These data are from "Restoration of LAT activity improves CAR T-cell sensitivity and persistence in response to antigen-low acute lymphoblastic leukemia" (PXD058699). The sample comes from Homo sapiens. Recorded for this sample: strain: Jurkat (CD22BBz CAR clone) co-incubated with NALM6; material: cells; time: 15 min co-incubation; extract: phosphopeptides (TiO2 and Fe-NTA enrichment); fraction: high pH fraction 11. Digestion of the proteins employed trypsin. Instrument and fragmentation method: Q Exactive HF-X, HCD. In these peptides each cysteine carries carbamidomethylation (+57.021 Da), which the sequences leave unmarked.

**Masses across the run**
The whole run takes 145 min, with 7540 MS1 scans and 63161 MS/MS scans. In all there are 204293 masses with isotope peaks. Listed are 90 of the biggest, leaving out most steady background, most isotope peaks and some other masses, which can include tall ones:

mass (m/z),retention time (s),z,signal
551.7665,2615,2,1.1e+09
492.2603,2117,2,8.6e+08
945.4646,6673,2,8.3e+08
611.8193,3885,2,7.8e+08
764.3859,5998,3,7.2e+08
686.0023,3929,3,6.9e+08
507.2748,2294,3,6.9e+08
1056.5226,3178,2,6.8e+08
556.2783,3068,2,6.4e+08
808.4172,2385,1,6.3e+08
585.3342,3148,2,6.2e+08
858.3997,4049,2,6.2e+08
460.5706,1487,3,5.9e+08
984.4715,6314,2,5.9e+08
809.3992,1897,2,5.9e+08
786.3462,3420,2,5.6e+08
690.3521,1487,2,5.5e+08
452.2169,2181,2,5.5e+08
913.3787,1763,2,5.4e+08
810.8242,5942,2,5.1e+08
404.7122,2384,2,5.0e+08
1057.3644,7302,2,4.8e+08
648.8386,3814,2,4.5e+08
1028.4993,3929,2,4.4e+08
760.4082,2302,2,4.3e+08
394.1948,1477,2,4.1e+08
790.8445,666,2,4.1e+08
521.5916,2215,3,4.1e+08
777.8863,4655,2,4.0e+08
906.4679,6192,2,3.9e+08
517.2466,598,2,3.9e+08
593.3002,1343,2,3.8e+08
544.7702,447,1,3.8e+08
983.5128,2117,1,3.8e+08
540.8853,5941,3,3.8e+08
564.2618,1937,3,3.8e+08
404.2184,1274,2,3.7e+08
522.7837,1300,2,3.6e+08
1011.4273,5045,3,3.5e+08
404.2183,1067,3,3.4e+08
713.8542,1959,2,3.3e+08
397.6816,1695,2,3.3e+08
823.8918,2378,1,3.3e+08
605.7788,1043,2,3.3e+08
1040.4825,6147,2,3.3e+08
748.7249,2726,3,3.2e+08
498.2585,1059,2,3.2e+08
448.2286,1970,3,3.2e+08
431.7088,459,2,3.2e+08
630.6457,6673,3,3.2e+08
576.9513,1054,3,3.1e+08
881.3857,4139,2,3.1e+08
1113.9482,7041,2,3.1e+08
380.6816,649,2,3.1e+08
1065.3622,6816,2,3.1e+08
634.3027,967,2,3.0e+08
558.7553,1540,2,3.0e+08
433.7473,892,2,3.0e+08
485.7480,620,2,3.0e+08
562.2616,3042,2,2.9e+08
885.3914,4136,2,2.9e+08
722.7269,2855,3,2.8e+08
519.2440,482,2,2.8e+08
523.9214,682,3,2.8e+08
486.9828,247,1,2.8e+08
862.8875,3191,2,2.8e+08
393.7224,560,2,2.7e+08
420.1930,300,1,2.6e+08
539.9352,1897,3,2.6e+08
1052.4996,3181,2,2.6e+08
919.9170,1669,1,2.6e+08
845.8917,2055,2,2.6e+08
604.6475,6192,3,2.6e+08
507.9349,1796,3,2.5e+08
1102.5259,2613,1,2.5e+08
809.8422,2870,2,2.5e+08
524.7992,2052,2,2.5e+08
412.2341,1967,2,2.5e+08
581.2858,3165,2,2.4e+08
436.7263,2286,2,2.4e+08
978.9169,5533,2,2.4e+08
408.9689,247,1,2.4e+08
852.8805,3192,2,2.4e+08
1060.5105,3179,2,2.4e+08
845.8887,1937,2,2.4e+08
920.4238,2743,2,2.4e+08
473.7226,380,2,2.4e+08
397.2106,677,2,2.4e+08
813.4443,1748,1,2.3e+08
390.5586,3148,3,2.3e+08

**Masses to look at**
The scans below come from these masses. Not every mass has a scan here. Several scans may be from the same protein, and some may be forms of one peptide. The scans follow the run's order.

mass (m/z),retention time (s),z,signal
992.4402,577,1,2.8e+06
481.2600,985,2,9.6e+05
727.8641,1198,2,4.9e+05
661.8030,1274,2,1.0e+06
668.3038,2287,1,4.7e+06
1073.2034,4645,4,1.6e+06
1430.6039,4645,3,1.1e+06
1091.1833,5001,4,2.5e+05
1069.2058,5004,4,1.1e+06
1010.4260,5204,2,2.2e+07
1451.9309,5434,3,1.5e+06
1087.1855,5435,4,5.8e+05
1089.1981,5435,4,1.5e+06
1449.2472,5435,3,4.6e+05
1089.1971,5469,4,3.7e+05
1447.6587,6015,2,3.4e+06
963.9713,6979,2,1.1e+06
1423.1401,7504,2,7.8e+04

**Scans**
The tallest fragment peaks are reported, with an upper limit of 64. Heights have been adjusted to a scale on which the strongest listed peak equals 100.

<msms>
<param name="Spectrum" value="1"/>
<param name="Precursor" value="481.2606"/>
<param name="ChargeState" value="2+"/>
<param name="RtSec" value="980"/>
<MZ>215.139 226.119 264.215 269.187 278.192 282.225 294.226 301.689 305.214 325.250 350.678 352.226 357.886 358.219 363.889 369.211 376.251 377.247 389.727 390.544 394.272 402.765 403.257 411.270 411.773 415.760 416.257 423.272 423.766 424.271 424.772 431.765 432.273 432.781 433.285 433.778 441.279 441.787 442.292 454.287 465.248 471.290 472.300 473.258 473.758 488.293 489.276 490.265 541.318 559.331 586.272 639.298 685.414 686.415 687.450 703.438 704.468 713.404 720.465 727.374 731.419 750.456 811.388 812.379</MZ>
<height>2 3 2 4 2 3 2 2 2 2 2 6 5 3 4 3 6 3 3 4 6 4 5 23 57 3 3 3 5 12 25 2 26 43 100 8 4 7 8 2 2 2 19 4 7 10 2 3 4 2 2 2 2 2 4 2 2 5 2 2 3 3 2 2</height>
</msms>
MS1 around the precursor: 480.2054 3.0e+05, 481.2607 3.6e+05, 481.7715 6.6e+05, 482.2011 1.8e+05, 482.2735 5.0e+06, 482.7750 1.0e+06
Likeliest peptide: LER(+6)T(ph)PQK(+4)
Confidence in the match: 0.40
Lower-ranked matches: something else - 0.60
Fragment assignments:
- prec-H3PO4^2, 432.273
- b4-H3PO4, 488.293
- y3, 376.251
- b6-H3PO4, 713.404
- y6-H3PO4, 750.456
- b4, 586.272
- a2, 215.139
- b6, 811.388

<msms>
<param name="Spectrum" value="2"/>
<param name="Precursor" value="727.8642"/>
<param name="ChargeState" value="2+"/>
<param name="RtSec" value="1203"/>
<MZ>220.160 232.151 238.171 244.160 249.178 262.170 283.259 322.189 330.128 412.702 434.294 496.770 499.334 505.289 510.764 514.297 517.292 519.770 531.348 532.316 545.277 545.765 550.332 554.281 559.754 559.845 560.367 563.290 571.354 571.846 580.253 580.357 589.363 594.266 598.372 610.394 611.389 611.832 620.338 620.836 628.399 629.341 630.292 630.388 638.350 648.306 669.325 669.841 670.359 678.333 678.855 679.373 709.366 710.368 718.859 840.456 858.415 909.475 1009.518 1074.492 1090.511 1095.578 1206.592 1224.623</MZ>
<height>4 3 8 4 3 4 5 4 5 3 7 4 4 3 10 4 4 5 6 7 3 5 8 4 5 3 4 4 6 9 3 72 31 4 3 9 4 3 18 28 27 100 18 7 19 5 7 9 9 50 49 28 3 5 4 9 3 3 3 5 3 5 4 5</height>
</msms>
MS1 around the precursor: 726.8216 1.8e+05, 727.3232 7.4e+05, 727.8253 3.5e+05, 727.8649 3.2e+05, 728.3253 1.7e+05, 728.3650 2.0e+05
Likeliest peptide: K(+4)ESVS(ph)PEDSEK(+4)K(+4)
Confidence in the match: 0.50
Lower-ranked matches: K(+4)ES(ph)VSPEDSEK(+4)K(+4) - 0.35
Localization is not certain.
Fragment assignments for the first candidate:
- y7, 840.456
- y10-H3PO4, 1095.578
- b10-H3PO4, 1074.492
- y2, 283.259
- y11-H3PO4, 1224.623
- b2-H2O, 244.160
- y4, 499.334
- b11-H3PO4, 1206.592
- b5-H3PO4, 517.292
- prec-H2O^2, 718.859
- b2, 262.170
- y8-H3PO4, 909.475
- b8-H3PO4, 858.415

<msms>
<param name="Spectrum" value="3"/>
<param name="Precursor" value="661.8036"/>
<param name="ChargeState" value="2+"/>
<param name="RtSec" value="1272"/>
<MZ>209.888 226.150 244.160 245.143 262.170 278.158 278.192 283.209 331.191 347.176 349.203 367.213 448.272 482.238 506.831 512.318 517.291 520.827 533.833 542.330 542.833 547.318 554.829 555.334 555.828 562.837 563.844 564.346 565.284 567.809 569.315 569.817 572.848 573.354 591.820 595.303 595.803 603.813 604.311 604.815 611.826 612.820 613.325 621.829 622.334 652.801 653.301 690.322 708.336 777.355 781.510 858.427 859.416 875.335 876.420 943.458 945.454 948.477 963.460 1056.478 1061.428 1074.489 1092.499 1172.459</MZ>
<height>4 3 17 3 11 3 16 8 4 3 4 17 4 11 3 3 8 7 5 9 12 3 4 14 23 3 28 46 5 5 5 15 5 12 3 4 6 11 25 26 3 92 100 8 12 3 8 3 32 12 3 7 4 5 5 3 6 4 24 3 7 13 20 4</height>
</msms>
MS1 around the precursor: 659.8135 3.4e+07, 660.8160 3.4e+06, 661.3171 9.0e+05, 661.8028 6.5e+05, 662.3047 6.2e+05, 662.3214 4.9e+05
Likeliest peptide: K(+4)ESVS(ph)PEDSEK(+4)
Confidence in the match: 0.99
Fragment assignments:
- prec-H3PO4^2 iso1, 613.325
- prec-H3PO4^2, 612.820
- y6, 708.336
- y9-H3PO4, 963.460
- y10-H3PO4, 1092.499
- y3, 367.213
- b2-H2O, 244.160
- b10-H3PO4, 1074.489
- y7-H3PO4, 777.355
- y4, 482.238
- b2, 262.170
- b5-H3PO4, 517.291
- y9, 1061.428
- b9-H3PO4, 945.454
- y8-H3PO4, 876.420
- y7, 875.335
- b3, 349.203
- b10, 1172.459
- b3-H2O, 331.191
- b4, 448.272
- b2-NH3, 245.143
- prec-H2O^2, 652.801
- y6-H2O, 690.322

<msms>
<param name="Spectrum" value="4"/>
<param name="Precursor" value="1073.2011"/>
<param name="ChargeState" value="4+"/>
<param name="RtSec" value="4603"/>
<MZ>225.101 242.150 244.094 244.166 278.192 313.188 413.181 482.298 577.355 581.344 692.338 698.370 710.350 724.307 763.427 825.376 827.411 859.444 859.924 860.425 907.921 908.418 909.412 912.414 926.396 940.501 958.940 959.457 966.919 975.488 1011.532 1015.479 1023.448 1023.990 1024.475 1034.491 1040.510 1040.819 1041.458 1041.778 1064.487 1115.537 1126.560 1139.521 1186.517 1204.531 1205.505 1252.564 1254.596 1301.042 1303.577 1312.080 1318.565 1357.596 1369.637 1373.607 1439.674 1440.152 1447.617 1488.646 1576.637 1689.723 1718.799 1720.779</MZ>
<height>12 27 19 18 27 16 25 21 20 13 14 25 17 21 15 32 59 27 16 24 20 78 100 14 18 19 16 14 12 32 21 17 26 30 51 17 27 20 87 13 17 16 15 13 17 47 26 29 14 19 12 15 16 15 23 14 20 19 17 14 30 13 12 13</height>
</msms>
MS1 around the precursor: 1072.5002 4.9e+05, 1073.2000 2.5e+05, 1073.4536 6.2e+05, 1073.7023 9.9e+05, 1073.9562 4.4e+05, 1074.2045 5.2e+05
Likeliest peptide: HSTSPSLDSEYNEELNEDDSQS(ph)DEK(+4)DQDAIETDAM(ox)IK(+4)
Confidence in the match: 0.70
Lower-ranked matches: HSTSPSLDSEYNEELNEDDS(ph)QSDEK(+4)DQDAIETDAM(ox)IK(+4) - 0.30
Localization is not certain.
Fragment assignments for the first candidate:
- b10, 1041.458
- y7, 827.411
- b11, 1204.531
- b8, 825.376
- b14, 1576.637
- b10-H2O, 1023.448
- y6, 698.370
- b4, 413.181
- y12, 1369.637
- y4, 482.298
- b13^2, 724.307
- y9, 1011.532
- y16-H3PO4^2, 907.921
- int. NE, 244.094
- y8, 940.501
- y22^2, 1301.042
- b13, 1447.617
- b11-H2O, 1186.517
- b7, 710.350
- y18^2, 1064.487
- y18-H3PO4^2, 1015.479
- b12, 1318.565
- y23^2, 1357.596
- y10, 1126.560
- b7-H2O, 692.338
- b9, 912.414
- y11, 1254.596
- b15, 1689.723
- b2, 225.101
- b17^2, 966.919

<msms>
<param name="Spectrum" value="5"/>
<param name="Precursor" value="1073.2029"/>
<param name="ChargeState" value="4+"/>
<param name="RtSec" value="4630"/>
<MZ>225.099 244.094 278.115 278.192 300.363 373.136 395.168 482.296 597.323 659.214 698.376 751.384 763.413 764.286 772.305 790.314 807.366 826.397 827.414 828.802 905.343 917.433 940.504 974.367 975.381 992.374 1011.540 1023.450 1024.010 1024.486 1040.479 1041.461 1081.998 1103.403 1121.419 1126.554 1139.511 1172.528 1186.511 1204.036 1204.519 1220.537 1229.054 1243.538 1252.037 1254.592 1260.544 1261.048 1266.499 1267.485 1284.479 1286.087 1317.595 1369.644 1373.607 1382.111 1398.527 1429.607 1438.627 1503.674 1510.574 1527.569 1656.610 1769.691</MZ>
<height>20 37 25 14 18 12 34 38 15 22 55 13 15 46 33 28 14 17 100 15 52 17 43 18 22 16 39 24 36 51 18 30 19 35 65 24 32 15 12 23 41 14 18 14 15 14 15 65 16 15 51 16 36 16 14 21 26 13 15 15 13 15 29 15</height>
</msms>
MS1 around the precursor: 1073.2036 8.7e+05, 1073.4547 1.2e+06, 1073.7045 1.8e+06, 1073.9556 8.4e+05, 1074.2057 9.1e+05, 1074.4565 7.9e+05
Likeliest peptide: HSTS(ph)PSLDSEYNEELNEDDSQSDEK(+4)DQDAIETDAM(ox)IK(+4)
Confidence in the match: 0.80
Lower-ranked matches: HST(ph)SPSLDSEYNEELNEDDSQSDEK(+4)DQDAIETDAM(ox)IK(+4) - 0.15
Localization is not certain.
Fragment assignments for the first candidate:
- y7, 827.414
- b10, 1121.419
- y22^2, 1261.048
- y6, 698.376
- b8, 905.343
- y18^2, 1024.486
- b11, 1284.479
- b13^2, 764.286
- y8, 940.504
- y9, 1011.540
- y4, 482.296
- int. NE, 244.094
- y23^2, 1317.595
- b10-H2O, 1103.403
- b4-H3PO4, 395.168
- b7-H2O, 772.305
- y20^2, 1139.511
- b14, 1656.610
- b7, 790.314
- b12, 1398.527
- int. YN, 278.115
- b10-H3PO4, 1023.450
- y10, 1126.554
- y21^2, 1204.036
- b6-H2O, 659.214
- y24^2, 1382.111
- b2, 225.099
- y19^2, 1081.998
- y22-CH4SO^2, 1229.054
- y12, 1369.644
- b9, 992.374
- y5, 597.323
- b13, 1527.569
- y26^2, 1503.674
- y22-H2O^2, 1252.037
- b14^2, 828.802
- y7-CH4SO, 763.413
- b15, 1769.691
- b8-H3PO4, 807.366
- y24-NH3^2, 1373.607
- y13^2, 751.384
- b11-H3PO4, 1186.511
- int. NEE, 373.136

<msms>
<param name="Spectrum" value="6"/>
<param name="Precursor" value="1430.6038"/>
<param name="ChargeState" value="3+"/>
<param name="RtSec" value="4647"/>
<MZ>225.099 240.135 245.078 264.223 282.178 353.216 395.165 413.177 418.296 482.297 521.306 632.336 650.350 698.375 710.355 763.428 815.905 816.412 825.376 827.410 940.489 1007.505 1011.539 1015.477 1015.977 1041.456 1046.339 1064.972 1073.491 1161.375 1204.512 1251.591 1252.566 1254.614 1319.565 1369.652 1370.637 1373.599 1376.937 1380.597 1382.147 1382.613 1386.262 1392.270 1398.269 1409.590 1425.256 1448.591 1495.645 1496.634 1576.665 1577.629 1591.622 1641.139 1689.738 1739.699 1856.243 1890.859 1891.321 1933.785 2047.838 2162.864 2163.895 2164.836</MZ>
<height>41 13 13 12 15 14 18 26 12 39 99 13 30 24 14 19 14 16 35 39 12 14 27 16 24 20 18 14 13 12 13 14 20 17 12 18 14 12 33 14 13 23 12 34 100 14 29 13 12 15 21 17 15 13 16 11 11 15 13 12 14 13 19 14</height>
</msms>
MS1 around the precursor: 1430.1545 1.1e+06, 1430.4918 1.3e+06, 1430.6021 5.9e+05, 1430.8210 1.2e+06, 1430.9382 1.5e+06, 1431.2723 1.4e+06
Likeliest peptide: HSTSPSLDSEYNEELNEDDSQS(ph)DEK(+4)DQDAIETDAM(ox)IK(+4)
Confidence in the match: 0.50
Lower-ranked matches: HSTSPSLDSEYNEELNEDDS(ph)QSDEK(+4)DQDAIETDAM(ox)IK(+4) - 0.45
Localization is not certain.
Fragment assignments for the first candidate:
- b2, 225.099
- y4, 482.297
- y7, 827.410
- b8, 825.376
- y9, 1011.539
- b4, 413.177
- y18-H3PO4^2 iso1, 1015.977
- y6, 698.375
- b14, 1576.665
- b10, 1041.456
- b4-H2O, 395.165
- y12, 1369.652
- y11, 1254.614
- b15, 1689.738
- y14^2 iso1, 816.412
- y18-H3PO4^2, 1015.477
- b7, 710.355
- b18, 2047.838
- y14^2, 815.905
- b11, 1204.512
- b19, 2162.864
- y8, 940.489
- y4-CH4SO, 418.296
- y2, 264.223

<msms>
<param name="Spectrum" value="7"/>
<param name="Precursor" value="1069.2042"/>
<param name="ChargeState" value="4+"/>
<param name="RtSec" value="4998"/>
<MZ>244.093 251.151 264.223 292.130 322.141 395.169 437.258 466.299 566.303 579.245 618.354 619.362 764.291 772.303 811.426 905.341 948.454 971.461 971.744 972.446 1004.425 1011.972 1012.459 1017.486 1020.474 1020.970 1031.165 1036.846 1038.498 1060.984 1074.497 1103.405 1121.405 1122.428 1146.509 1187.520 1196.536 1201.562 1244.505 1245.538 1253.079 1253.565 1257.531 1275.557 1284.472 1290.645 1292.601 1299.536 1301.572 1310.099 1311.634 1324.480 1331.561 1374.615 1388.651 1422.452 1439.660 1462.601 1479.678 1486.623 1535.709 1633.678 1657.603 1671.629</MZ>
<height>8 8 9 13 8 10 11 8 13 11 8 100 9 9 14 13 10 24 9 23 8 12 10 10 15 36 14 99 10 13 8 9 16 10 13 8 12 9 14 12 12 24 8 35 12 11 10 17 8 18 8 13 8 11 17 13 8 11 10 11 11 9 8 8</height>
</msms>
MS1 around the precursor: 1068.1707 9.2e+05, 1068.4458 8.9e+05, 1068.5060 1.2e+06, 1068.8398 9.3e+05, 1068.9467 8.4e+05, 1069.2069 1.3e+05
Likeliest peptide: HSTS(ph)PSLDSEYNEELNEDDSQSDEK(+4)DQDAIETDAMIK(+4)
Confidence in the match: 0.60
Lower-ranked matches: HS(ph)TSPSLDSEYNEELNEDDSQSDEK(+4)DQDAIETDAMIK(+4) - 0.20; HST(ph)SPSLDSEYNEELNEDDSQSDEK(+4)DQDAIETDAMIK(+4) - 0.05; HSTSPS(ph)LDSEYNEELNEDDSQSDEK(+4)DQDAIETDAMIK(+4) - 0.05
Localization is not certain.
Fragment assignments for the first candidate:
- b10, 1121.405
- y7, 811.426
- b8, 905.341
- b11, 1284.472
- y22^2, 1253.079
- b6-H3PO4, 579.245
- b4-H3PO4, 395.169
- y2, 264.223
- b7-H2O, 772.303
- b10-H2O, 1103.405
- b13^2, 764.291
- y4, 466.299
- y21-NH3^2, 1187.520

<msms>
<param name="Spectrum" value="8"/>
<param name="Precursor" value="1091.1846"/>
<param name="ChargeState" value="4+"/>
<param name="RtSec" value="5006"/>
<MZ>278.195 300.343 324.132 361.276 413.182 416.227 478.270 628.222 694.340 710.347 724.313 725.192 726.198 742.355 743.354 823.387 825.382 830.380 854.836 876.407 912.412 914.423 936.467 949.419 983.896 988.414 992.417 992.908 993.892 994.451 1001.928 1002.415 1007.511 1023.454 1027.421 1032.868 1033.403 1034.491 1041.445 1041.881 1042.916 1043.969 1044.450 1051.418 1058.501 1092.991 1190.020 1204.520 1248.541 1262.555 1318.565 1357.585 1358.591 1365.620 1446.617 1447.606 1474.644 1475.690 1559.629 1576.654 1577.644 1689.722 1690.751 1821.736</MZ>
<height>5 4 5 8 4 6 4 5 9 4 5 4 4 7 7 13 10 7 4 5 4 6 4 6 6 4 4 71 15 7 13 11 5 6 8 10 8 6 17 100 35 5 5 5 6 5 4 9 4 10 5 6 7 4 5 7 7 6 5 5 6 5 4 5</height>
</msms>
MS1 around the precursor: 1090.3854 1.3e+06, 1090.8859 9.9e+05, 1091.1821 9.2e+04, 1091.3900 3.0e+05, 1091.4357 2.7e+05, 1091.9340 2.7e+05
Likeliest peptide: HSTSPSLDSEYNEELNEDDS(ph)QS(ph)DEKDQDAIETDAM(ox)IK
Confidence in the match: 0.90
Fragment assignments:
- b10, 1041.445
- y7, 823.387
- b8, 825.382
- b11, 1204.520
- y6, 694.340
- b13, 1447.606
- b10-H2O, 1023.454
- y13-H2O, 1475.690
- b14, 1576.654
- b12, 1318.565
- b13^2, 724.313
- y18-H3PO4^2, 1051.418
- b14-NH3, 1559.629
- b15, 1689.722
- y9, 1007.511
- b7, 710.347
- y12, 1365.620
- y8, 936.467
- y4, 478.270
- b4, 413.182
- b9, 912.412

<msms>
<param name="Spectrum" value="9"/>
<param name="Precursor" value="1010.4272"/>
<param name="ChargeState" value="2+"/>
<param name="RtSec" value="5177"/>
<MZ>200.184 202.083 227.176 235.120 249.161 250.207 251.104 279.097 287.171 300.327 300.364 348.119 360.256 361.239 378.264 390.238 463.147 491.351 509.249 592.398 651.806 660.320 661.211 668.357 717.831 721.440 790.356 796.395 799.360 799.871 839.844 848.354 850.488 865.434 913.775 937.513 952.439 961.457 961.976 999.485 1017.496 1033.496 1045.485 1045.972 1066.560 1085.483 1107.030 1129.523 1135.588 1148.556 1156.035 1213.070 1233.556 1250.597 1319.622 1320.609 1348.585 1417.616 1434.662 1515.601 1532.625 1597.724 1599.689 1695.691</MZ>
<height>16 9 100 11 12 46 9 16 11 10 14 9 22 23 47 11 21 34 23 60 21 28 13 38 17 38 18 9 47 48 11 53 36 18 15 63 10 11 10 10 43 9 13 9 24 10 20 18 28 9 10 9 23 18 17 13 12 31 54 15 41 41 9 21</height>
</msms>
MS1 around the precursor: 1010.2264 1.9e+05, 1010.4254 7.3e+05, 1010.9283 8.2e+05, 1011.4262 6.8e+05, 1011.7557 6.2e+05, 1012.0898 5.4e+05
Likeliest peptide: IIYDS(ph)DS(ph)ESEETLQVK(+4)
Confidence in the match: 0.99
Fragment assignments:
- b2, 227.176
- y8, 937.513
- y5, 592.398
- y14-H3PO4^2, 848.354
- y3, 378.264
- y2, 250.207
- y13-H3PO4, 1532.625
- y6, 721.440
- y7, 850.488
- y4, 491.351
- y12-H3PO4, 1417.616
- y10-H3PO4, 1135.588
- y9, 1066.560
- y3-NH3, 361.239
- y10, 1233.556
- y3-H2O, 360.256
- y14-H3PO4, 1695.691
- y11-H3PO4, 1250.597
- int. YD, 279.097
- y11, 1348.585
- b3, 390.238
- int. YD-CO, 251.104

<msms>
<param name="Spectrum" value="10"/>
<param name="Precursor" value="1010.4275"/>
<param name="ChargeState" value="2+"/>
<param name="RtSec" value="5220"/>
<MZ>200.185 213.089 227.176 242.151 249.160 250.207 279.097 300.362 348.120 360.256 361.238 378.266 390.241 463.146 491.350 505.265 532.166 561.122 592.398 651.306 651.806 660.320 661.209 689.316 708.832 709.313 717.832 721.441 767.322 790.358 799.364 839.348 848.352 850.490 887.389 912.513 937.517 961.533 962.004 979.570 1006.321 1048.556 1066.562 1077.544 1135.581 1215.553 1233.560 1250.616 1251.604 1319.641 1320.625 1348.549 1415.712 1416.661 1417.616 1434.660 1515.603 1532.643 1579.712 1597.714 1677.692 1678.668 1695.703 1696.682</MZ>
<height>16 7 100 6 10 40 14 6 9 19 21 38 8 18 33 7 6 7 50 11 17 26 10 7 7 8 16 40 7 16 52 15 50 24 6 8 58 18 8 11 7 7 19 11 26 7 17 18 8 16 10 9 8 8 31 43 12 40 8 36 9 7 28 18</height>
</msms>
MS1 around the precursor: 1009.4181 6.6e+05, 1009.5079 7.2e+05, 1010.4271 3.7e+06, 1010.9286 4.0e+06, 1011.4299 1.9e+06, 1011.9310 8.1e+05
The same precursor as scan 9. Shared peaks include scan 9's y3, y4, y5, y6, y7, y8, y9 and y10.
Likeliest peptide: IIYDS(ph)DS(ph)ESEETLQVK(+4)
Confidence in the match: 0.99
Fragment assignments:
- b2, 227.176
- y8, 937.517
- y5, 592.398
- y14-H3PO4^2, 848.352
- y2, 250.207
- y6, 721.441
- y13-H3PO4, 1532.643
- y3, 378.266
- y4, 491.350
- y12-H3PO4, 1417.616
- y14-H3PO4, 1695.703
- y10-H3PO4, 1135.581
- y7, 850.490
- y3-NH3, 361.238
- y9, 1066.562
- y3-H2O, 360.256
- y11-H3PO4, 1250.616
- y10, 1233.560
- int. YD, 279.097
- y12-H3PO4^2, 709.313
- b3, 390.241
- y10-H2O, 1215.553
- int. YDS(ph)D, 561.122
- y9-H2O, 1048.556
- b6-H3PO4, 689.316
- b4, 505.265
- int. LQ, 242.151

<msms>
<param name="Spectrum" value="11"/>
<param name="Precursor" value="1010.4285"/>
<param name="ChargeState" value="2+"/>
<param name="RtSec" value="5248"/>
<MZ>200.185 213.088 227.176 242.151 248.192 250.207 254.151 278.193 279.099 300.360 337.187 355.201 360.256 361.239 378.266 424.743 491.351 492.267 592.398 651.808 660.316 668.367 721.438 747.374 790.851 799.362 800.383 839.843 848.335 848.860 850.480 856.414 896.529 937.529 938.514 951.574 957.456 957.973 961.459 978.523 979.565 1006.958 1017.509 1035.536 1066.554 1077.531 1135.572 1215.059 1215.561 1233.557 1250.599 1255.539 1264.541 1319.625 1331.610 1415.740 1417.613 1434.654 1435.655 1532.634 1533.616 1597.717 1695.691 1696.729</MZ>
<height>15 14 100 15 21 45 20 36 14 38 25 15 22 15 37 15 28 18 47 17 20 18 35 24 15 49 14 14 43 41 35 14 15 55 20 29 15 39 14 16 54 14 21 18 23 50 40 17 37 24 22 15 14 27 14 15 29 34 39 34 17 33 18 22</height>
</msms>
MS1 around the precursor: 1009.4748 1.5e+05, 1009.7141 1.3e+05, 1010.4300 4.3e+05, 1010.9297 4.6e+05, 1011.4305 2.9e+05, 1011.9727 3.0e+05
The same precursor as scan 10 and at about the same time. The peaks in common include scan 10's y2, y3, y4, y5, y6, y7, y9 and y10.
Likeliest peptide: IIYDS(ph)DS(ph)ESEETLQVK(+4)
Confidence in the match: 0.98
Fragment assignments:
- b2, 227.176
- y5, 592.398
- y2, 250.207
- y10-H3PO4, 1135.572
- y3, 378.266
- y6, 721.438
- y7, 850.480
- y13-H3PO4, 1532.634
- y12-H3PO4, 1417.613
- y4, 491.351
- y10, 1233.557
- y9, 1066.554
- y3-H2O, 360.256
- y11-H3PO4, 1250.599
- y14-H3PO4, 1695.691
- y3-NH3, 361.239

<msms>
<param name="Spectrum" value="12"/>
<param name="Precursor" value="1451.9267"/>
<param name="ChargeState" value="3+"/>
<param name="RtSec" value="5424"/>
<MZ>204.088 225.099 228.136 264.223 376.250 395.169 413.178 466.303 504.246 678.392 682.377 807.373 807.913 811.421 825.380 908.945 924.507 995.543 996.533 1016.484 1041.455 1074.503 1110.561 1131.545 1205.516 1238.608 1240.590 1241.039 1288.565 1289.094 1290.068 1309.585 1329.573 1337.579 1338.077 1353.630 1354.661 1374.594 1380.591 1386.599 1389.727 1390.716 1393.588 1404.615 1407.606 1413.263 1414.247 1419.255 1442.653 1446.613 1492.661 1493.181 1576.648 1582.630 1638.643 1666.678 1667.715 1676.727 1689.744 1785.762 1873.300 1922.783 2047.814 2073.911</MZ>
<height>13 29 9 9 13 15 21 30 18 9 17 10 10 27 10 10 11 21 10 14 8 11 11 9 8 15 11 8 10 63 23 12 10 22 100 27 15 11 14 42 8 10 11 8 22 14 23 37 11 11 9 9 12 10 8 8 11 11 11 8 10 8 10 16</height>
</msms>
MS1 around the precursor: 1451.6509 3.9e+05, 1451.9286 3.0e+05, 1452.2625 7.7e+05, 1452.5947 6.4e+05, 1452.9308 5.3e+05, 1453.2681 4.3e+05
Relative to scan 8, the neutral mass is about 7.95 Da lighter. Recurring here: that scan's b4, b8, b10, b14 and b15.
Likeliest peptide: HSTSPSLDSEYNEELNEDDS(ph)QS(ph)DEK(+4)DQDAIETDAMIK(+4)
Confidence in the match: 0.80
Lower-ranked matches: HSTSPSLDS(ph)EY(ph)NEELNEDDSQSDEK(+4)DQDAIETDAMIK(+4) - 0.10
Localization is not certain.
Fragment assignments for the first candidate:
- prec-H3PO4^3, 1419.255
- y4, 466.303
- b2, 225.099
- y7, 811.421
- y9, 995.543
- b4, 413.178
- y6, 682.377
- b4-H2O, 395.169
- y11, 1238.608
- b14, 1576.648
- b15, 1689.744
- y10, 1110.561
- y8, 924.507
- b8, 825.380
- y14^2, 807.913
- b8-H2O, 807.373
- b18, 2047.814
- y2, 264.223
- y32^2, 1922.783
- b10, 1041.455
- b16-H2O, 1785.762

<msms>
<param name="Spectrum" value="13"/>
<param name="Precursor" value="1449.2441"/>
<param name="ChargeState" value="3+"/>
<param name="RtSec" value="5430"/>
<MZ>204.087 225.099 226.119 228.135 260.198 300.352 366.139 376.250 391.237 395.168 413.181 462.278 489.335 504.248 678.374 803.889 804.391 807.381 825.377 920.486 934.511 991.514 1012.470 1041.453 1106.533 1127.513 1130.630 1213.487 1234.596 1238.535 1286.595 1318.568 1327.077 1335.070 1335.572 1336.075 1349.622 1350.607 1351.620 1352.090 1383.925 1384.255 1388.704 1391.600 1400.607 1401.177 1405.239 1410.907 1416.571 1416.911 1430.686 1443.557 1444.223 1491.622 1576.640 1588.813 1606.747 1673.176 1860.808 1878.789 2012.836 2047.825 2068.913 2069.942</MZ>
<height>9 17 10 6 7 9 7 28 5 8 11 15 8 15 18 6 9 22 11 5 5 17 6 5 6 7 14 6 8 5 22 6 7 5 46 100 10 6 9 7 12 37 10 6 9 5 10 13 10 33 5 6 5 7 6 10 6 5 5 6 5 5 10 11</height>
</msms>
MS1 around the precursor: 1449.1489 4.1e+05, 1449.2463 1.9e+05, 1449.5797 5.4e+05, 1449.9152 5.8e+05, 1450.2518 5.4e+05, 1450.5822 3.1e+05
Compared with scan 8, the neutral mass is about 16.00 Da lighter. Recurring here: that scan's b4, b8, b10, b12 and b14. Shifted by that mass: that scan's y4 to 462.278, y7 to 807.381, y8 to 920.486, y9 to 991.514, y12 to 1349.622.
Likeliest peptide: HSTSPSLDSEYNEELNEDDS(ph)QS(ph)DEKDQDAIETDAMIK
Confidence in the match: 0.85
Lower-ranked matches: something else - 0.15
Fragment assignments:
- prec-H3PO4^3 iso1, 1416.911
- y7, 807.381
- b2, 225.099
- y9, 991.514
- y4, 462.278
- b8, 825.377
- b4, 413.181
- prec-H3PO4^3, 1416.571
- y12, 1349.622
- y14^2 iso1, 804.391
- y11, 1234.596
- b4-H2O, 395.168
- y2, 260.198
- y14, 1606.747
- y14^2, 803.889
- b14, 1576.640
- b12, 1318.568
- y10, 1106.533
- prec-NH3^3, 1443.557
- b10, 1041.453
- y8, 920.486
- y3, 391.237
- b18, 2047.825

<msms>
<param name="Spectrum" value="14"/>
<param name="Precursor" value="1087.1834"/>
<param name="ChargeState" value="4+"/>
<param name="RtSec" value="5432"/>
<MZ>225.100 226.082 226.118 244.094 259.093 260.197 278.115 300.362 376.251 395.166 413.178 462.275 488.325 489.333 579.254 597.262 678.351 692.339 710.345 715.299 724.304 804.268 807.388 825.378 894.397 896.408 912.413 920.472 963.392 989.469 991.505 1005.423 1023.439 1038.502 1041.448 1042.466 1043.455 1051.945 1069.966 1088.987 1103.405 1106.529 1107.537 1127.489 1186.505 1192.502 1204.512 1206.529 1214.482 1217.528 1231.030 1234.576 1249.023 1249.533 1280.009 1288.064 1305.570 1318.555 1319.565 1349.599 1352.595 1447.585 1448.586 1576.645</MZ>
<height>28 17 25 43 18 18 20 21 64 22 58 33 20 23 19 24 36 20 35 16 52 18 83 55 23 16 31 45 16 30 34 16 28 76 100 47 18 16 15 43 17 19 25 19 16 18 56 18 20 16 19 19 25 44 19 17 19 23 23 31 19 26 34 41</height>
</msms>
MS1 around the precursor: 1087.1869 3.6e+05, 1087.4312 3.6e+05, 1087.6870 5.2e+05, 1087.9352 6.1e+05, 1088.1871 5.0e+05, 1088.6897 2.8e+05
Same neutral mass as scan 13, in a different charge state and at about the same time. Shared peaks include that scan's y2, y4, y7, y8, y9, y10, y11 and y12.
Likeliest peptide: HSTSPSLDSEYNEELNEDDS(ph)QS(ph)DEKDQDAIETDAMIK
Confidence in the match: 0.99
Fragment assignments:
- b10, 1041.448
- y7, 807.388
- b4, 413.178
- b11, 1204.512
- b8, 825.378
- b13^2, 724.304
- y8, 920.472
- int. NE, 244.094
- b14, 1576.645
- y6, 678.351
- b7, 710.345
- b13 iso1, 1448.586
- y9, 991.505
- y4, 462.275
- b9, 912.413
- y12, 1349.599
- b10-H2O, 1023.439
- b2, 225.100
- b13, 1447.585
- y10 iso1, 1107.537
- b6, 597.262
- b9-H2O, 894.397
- b12 iso1, 1319.565
- b12, 1318.555
- b4-H2O, 395.166
- b7-H2O, 692.339
- int. YN, 278.115
- y22-H3PO4^2, 1280.009
- y11, 1234.576
- b6-H2O, 579.254
- y10, 1106.529
- y2, 260.197
- int. EE, 259.093
- y18-H3PO4^2, 1043.455
- int. NE-H2O, 226.082
- b11-H2O, 1186.505
- b13-H2O^2, 715.299

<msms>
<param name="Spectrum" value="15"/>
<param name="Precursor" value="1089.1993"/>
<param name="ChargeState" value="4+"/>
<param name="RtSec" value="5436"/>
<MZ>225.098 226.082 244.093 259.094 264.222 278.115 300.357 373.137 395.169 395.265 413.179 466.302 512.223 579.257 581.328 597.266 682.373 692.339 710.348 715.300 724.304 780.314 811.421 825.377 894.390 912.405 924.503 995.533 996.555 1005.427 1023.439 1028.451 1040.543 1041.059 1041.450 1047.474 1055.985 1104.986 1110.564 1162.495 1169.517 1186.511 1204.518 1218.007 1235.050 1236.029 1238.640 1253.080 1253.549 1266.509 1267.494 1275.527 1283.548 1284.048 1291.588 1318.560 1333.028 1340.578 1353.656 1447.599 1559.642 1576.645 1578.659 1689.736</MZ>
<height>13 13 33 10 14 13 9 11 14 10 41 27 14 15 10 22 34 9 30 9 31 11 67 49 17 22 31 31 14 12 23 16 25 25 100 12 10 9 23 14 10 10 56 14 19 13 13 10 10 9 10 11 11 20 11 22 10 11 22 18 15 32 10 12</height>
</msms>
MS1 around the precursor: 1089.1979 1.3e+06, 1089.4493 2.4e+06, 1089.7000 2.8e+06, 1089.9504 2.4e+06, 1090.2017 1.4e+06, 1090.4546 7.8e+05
Compared with scan 13, the neutral mass is about 8.06 Da heavier. The peaks in common include scan 13's b2, b4, b8, b10, b12 and b14.
Likeliest peptide: HSTSPSLDSEYNEELNEDDS(ph)QS(ph)DEK(+4)DQDAIETDAMIK(+4)
Confidence in the match: 0.99
Fragment assignments:
- b10, 1041.450
- y7, 811.421
- b11, 1204.518
- b8, 825.377
- b4, 413.179
- y6, 682.373
- int. NE, 244.093
- b14, 1576.645
- y8, 924.503
- b13^2, 724.304
- y9, 995.533
- b7, 710.348
- y4, 466.302
- b10-H2O, 1023.439
- y10, 1110.564
- b9, 912.405
- b12, 1318.560
- b6, 597.266
- y12, 1353.656
- y22-H3PO4^2, 1284.048
- b13, 1447.599
- b9-H2O, 894.390
- b6-H2O, 579.257
- y2, 264.222
- b10-H2O^2, 512.223
- b4-H2O, 395.169
- y20-H3PO4^2, 1162.495
- b2, 225.098
- int. YN, 278.115
- y11, 1238.640
- int. NE-H2O, 226.082
- y18-H3PO4^2, 1047.474
- b15, 1689.736
- b14-NH3^2, 780.314
- y23-H3PO4^2, 1340.578
- int. NEE, 373.137
- y21-NH3^2, 1267.494
- int. EE, 259.094
- y3, 395.265
- b11-H2O, 1186.511
- y5, 581.328
- y22^2, 1333.028
- b7-H2O, 692.339
- b13-H2O^2, 715.300
- y19-H3PO4^2, 1104.986

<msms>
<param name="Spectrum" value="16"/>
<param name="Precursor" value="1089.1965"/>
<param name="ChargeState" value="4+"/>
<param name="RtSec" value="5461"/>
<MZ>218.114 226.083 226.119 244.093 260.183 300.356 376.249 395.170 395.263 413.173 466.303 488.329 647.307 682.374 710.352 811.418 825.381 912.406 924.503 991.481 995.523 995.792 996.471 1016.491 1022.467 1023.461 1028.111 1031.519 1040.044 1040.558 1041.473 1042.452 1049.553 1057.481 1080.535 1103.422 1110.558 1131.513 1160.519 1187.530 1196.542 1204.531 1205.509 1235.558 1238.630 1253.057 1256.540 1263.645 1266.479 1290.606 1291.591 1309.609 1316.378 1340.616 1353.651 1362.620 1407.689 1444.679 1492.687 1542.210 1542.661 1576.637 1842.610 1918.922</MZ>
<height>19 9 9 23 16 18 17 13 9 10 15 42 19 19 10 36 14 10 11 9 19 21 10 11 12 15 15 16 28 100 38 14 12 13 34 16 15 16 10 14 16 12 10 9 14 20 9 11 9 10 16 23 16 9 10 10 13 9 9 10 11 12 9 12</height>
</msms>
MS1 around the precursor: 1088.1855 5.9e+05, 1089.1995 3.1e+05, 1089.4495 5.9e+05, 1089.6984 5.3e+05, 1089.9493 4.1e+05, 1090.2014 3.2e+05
Likeliest peptide: HSTSPSLDS(ph)EY(ph)NEELNEDDSQSDEK(+4)DQDAIETDAMIK(+4)
Confidence in the match: 0.40
Lower-ranked matches: HSTSPS(ph)LDS(ph)EYNEELNEDDSQSDEK(+4)DQDAIETDAMIK(+4) - 0.15; HSTS(ph)PSLDS(ph)EYNEELNEDDSQSDEK(+4)DQDAIETDAMIK(+4) - 0.10; HSTS(ph)PS(ph)LDSEYNEELNEDDSQSDEK(+4)DQDAIETDAMIK(+4) - 0.10; something else - 0.25
Localization is not certain.
Fragment assignments for the first candidate:
- y7, 811.418
- y23^2, 1309.609
- y22^2, 1253.057
- y6, 682.374
- y9, 995.523
- y20^2, 1131.513
- b10-H2O, 1103.422
- y4, 466.303
- y10, 1110.558
- y21-NH3^2, 1187.530
- b8, 825.381
- y11, 1238.630
- b4-H2O, 395.170
- y8, 924.503
- y18^2, 1016.491
- b4, 413.173
- y12, 1353.651
- b7, 710.352
- b11-H3PO4, 1266.479
- y3, 395.263

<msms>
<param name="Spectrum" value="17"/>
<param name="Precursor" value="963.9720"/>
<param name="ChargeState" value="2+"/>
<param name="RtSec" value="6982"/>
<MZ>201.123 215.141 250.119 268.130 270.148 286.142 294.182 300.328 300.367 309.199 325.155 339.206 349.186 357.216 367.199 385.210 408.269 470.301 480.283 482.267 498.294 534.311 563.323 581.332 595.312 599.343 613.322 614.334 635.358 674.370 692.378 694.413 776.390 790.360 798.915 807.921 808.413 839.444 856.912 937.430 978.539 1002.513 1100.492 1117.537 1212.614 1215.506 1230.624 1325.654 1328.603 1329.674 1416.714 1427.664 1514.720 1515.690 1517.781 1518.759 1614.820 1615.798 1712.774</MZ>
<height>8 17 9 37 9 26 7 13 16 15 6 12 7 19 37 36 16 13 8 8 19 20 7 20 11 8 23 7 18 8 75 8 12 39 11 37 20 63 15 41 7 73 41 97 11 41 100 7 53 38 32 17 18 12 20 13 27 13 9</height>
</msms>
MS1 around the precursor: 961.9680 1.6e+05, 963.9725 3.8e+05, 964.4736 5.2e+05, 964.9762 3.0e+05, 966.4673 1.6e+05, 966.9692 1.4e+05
Likeliest peptide: LTPTSVLDYFGTGS(ph)VQR(+6)
Confidence in the match: 0.95
Fragment assignments:
- y11-H3PO4, 1230.624
- y10-H3PO4, 1117.537
- y7-H3PO4, 692.378
- y9-H3PO4, 1002.513
- y8-H3PO4, 839.444
- y11, 1328.603
- y10, 1215.506
- y9, 1100.492
- y8, 937.430
- y7, 790.360
- int. PTS-H2O, 268.130
- y15-H3PO4^2, 807.921
- int. PTSV, 385.210
- y13-H3PO4, 1416.714
- y15-H3PO4, 1614.820
- int. PTS, 286.142
- int. PTSVLD, 613.322
- b6-H2O, 581.332
- y14-H3PO4, 1517.781
- y5-H3PO4, 534.311
- int. PTSVL, 498.294
- y13, 1514.720
- y6-H3PO4, 635.358
- y12, 1427.664
- b2, 215.141
- y3, 408.269
- y15^2, 856.912
- y2, 309.199
- b6, 599.343
- b5-H2O, 482.267
- b7-H2O, 694.413
- b3-H2O, 294.182

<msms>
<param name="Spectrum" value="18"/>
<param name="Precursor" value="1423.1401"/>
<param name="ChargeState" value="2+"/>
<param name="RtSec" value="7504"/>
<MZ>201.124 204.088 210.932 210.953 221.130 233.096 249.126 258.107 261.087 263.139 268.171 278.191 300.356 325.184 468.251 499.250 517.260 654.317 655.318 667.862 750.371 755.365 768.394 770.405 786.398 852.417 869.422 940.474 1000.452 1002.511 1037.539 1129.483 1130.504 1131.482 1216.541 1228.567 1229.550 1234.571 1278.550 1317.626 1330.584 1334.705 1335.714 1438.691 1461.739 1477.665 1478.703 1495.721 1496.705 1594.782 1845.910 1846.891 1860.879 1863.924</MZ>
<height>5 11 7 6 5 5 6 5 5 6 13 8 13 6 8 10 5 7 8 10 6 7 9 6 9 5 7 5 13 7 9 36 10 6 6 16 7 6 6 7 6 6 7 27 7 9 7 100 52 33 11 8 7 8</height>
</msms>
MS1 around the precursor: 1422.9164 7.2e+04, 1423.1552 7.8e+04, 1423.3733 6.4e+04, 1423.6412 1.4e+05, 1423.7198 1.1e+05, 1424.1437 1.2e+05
Likeliest peptide: SSLAASS(ph)SLS(ph)SIVGPLVEMNTGEAESR(+6)
Confidence in the match: 0.15
Lower-ranked matches: SSLAASSS(ph)LS(ph)SIVGPLVEMNTGEAESR(+6) - 0.15; SSLAASSS(ph)LSS(ph)IVGPLVEMNTGEAESR(+6) - 0.10; SSLAASS(ph)SLSS(ph)IVGPLVEMNTGEAESR(+6) - 0.10; something else - 0.50
Localization is not certain.
Fragment assignments for the first candidate:
- y14, 1495.721
- y10, 1129.483
- y15, 1594.782
- y13, 1438.691
- y11, 1228.567
- y9, 1000.452
- y2, 268.171
- b6-H2O, 499.250
- b9-H3PO4, 786.398
- y18-H3PO4, 1863.924
- y4, 468.251
- y14-NH3, 1478.703
- y8, 869.422
- y7, 755.365
- y6, 654.317
- b6, 517.260
- int. SL, 201.124
- int. GEA, 258.107

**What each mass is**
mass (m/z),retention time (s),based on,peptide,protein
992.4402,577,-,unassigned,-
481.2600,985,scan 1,LER(+6)T(ph)PQK(+4) (only a guess),"RFC1, if the peptide is right"
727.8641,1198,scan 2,K(+4)ESVS(ph)PEDSEK(+4)K(+4) (site uncertain),RFC1
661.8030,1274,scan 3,K(+4)ESVS(ph)PEDSEK(+4),RFC1
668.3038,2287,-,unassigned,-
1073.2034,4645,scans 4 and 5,HSTS(ph)PSLDSEYNEELNEDDSQSDEK(+4)DQDAIETDAM(ox)IK(+4) (site uncertain),RFC1
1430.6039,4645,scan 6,HSTSPSLDSEYNEELNEDDSQS(ph)DEK(+4)DQDAIETDAM(ox)IK(+4) (site uncertain),RFC1
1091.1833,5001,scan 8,HSTSPSLDSEYNEELNEDDS(ph)QS(ph)DEKDQDAIETDAM(ox)IK,RFC1
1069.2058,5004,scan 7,HSTS(ph)PSLDSEYNEELNEDDSQSDEK(+4)DQDAIETDAMIK(+4) (site uncertain),RFC1
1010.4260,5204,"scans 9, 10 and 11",IIYDS(ph)DS(ph)ESEETLQVK(+4),RFC1
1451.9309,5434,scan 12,HSTSPSLDSEYNEELNEDDS(ph)QS(ph)DEK(+4)DQDAIETDAMIK(+4) (site uncertain),RFC1
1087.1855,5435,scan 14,HSTSPSLDSEYNEELNEDDS(ph)QS(ph)DEKDQDAIETDAMIK,RFC1
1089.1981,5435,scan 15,HSTSPSLDSEYNEELNEDDS(ph)QS(ph)DEK(+4)DQDAIETDAMIK(+4),RFC1
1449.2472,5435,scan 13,HSTSPSLDSEYNEELNEDDS(ph)QS(ph)DEKDQDAIETDAMIK,RFC1
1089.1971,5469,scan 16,HSTSPSLDS(ph)EY(ph)NEELNEDDSQSDEK(+4)DQDAIETDAMIK(+4) (only a guess),"RFC1, if the peptide is right"
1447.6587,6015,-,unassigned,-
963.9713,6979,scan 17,LTPTSVLDYFGTGS(ph)VQR(+6),RFC1
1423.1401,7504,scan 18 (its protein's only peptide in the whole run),SSLAASS(ph)SLS(ph)SIVGPLVEMNTGEAESR(+6) (only a guess),"MKRN1, if the peptide is right (rests on one peptide)"

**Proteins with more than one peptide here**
- Scans 2, 3, 4, 5, 6, 7, 8, 9, 10, 11, 12, 13, 14, 15 and 17: 5 peptides of Replication factor C subunit 1 (RFC1, P35251). These scans cover residues 65-80, 160-176, 364-375 and 1085-1121 of its 1148 residues. Scans 1 and 16 may belong here too.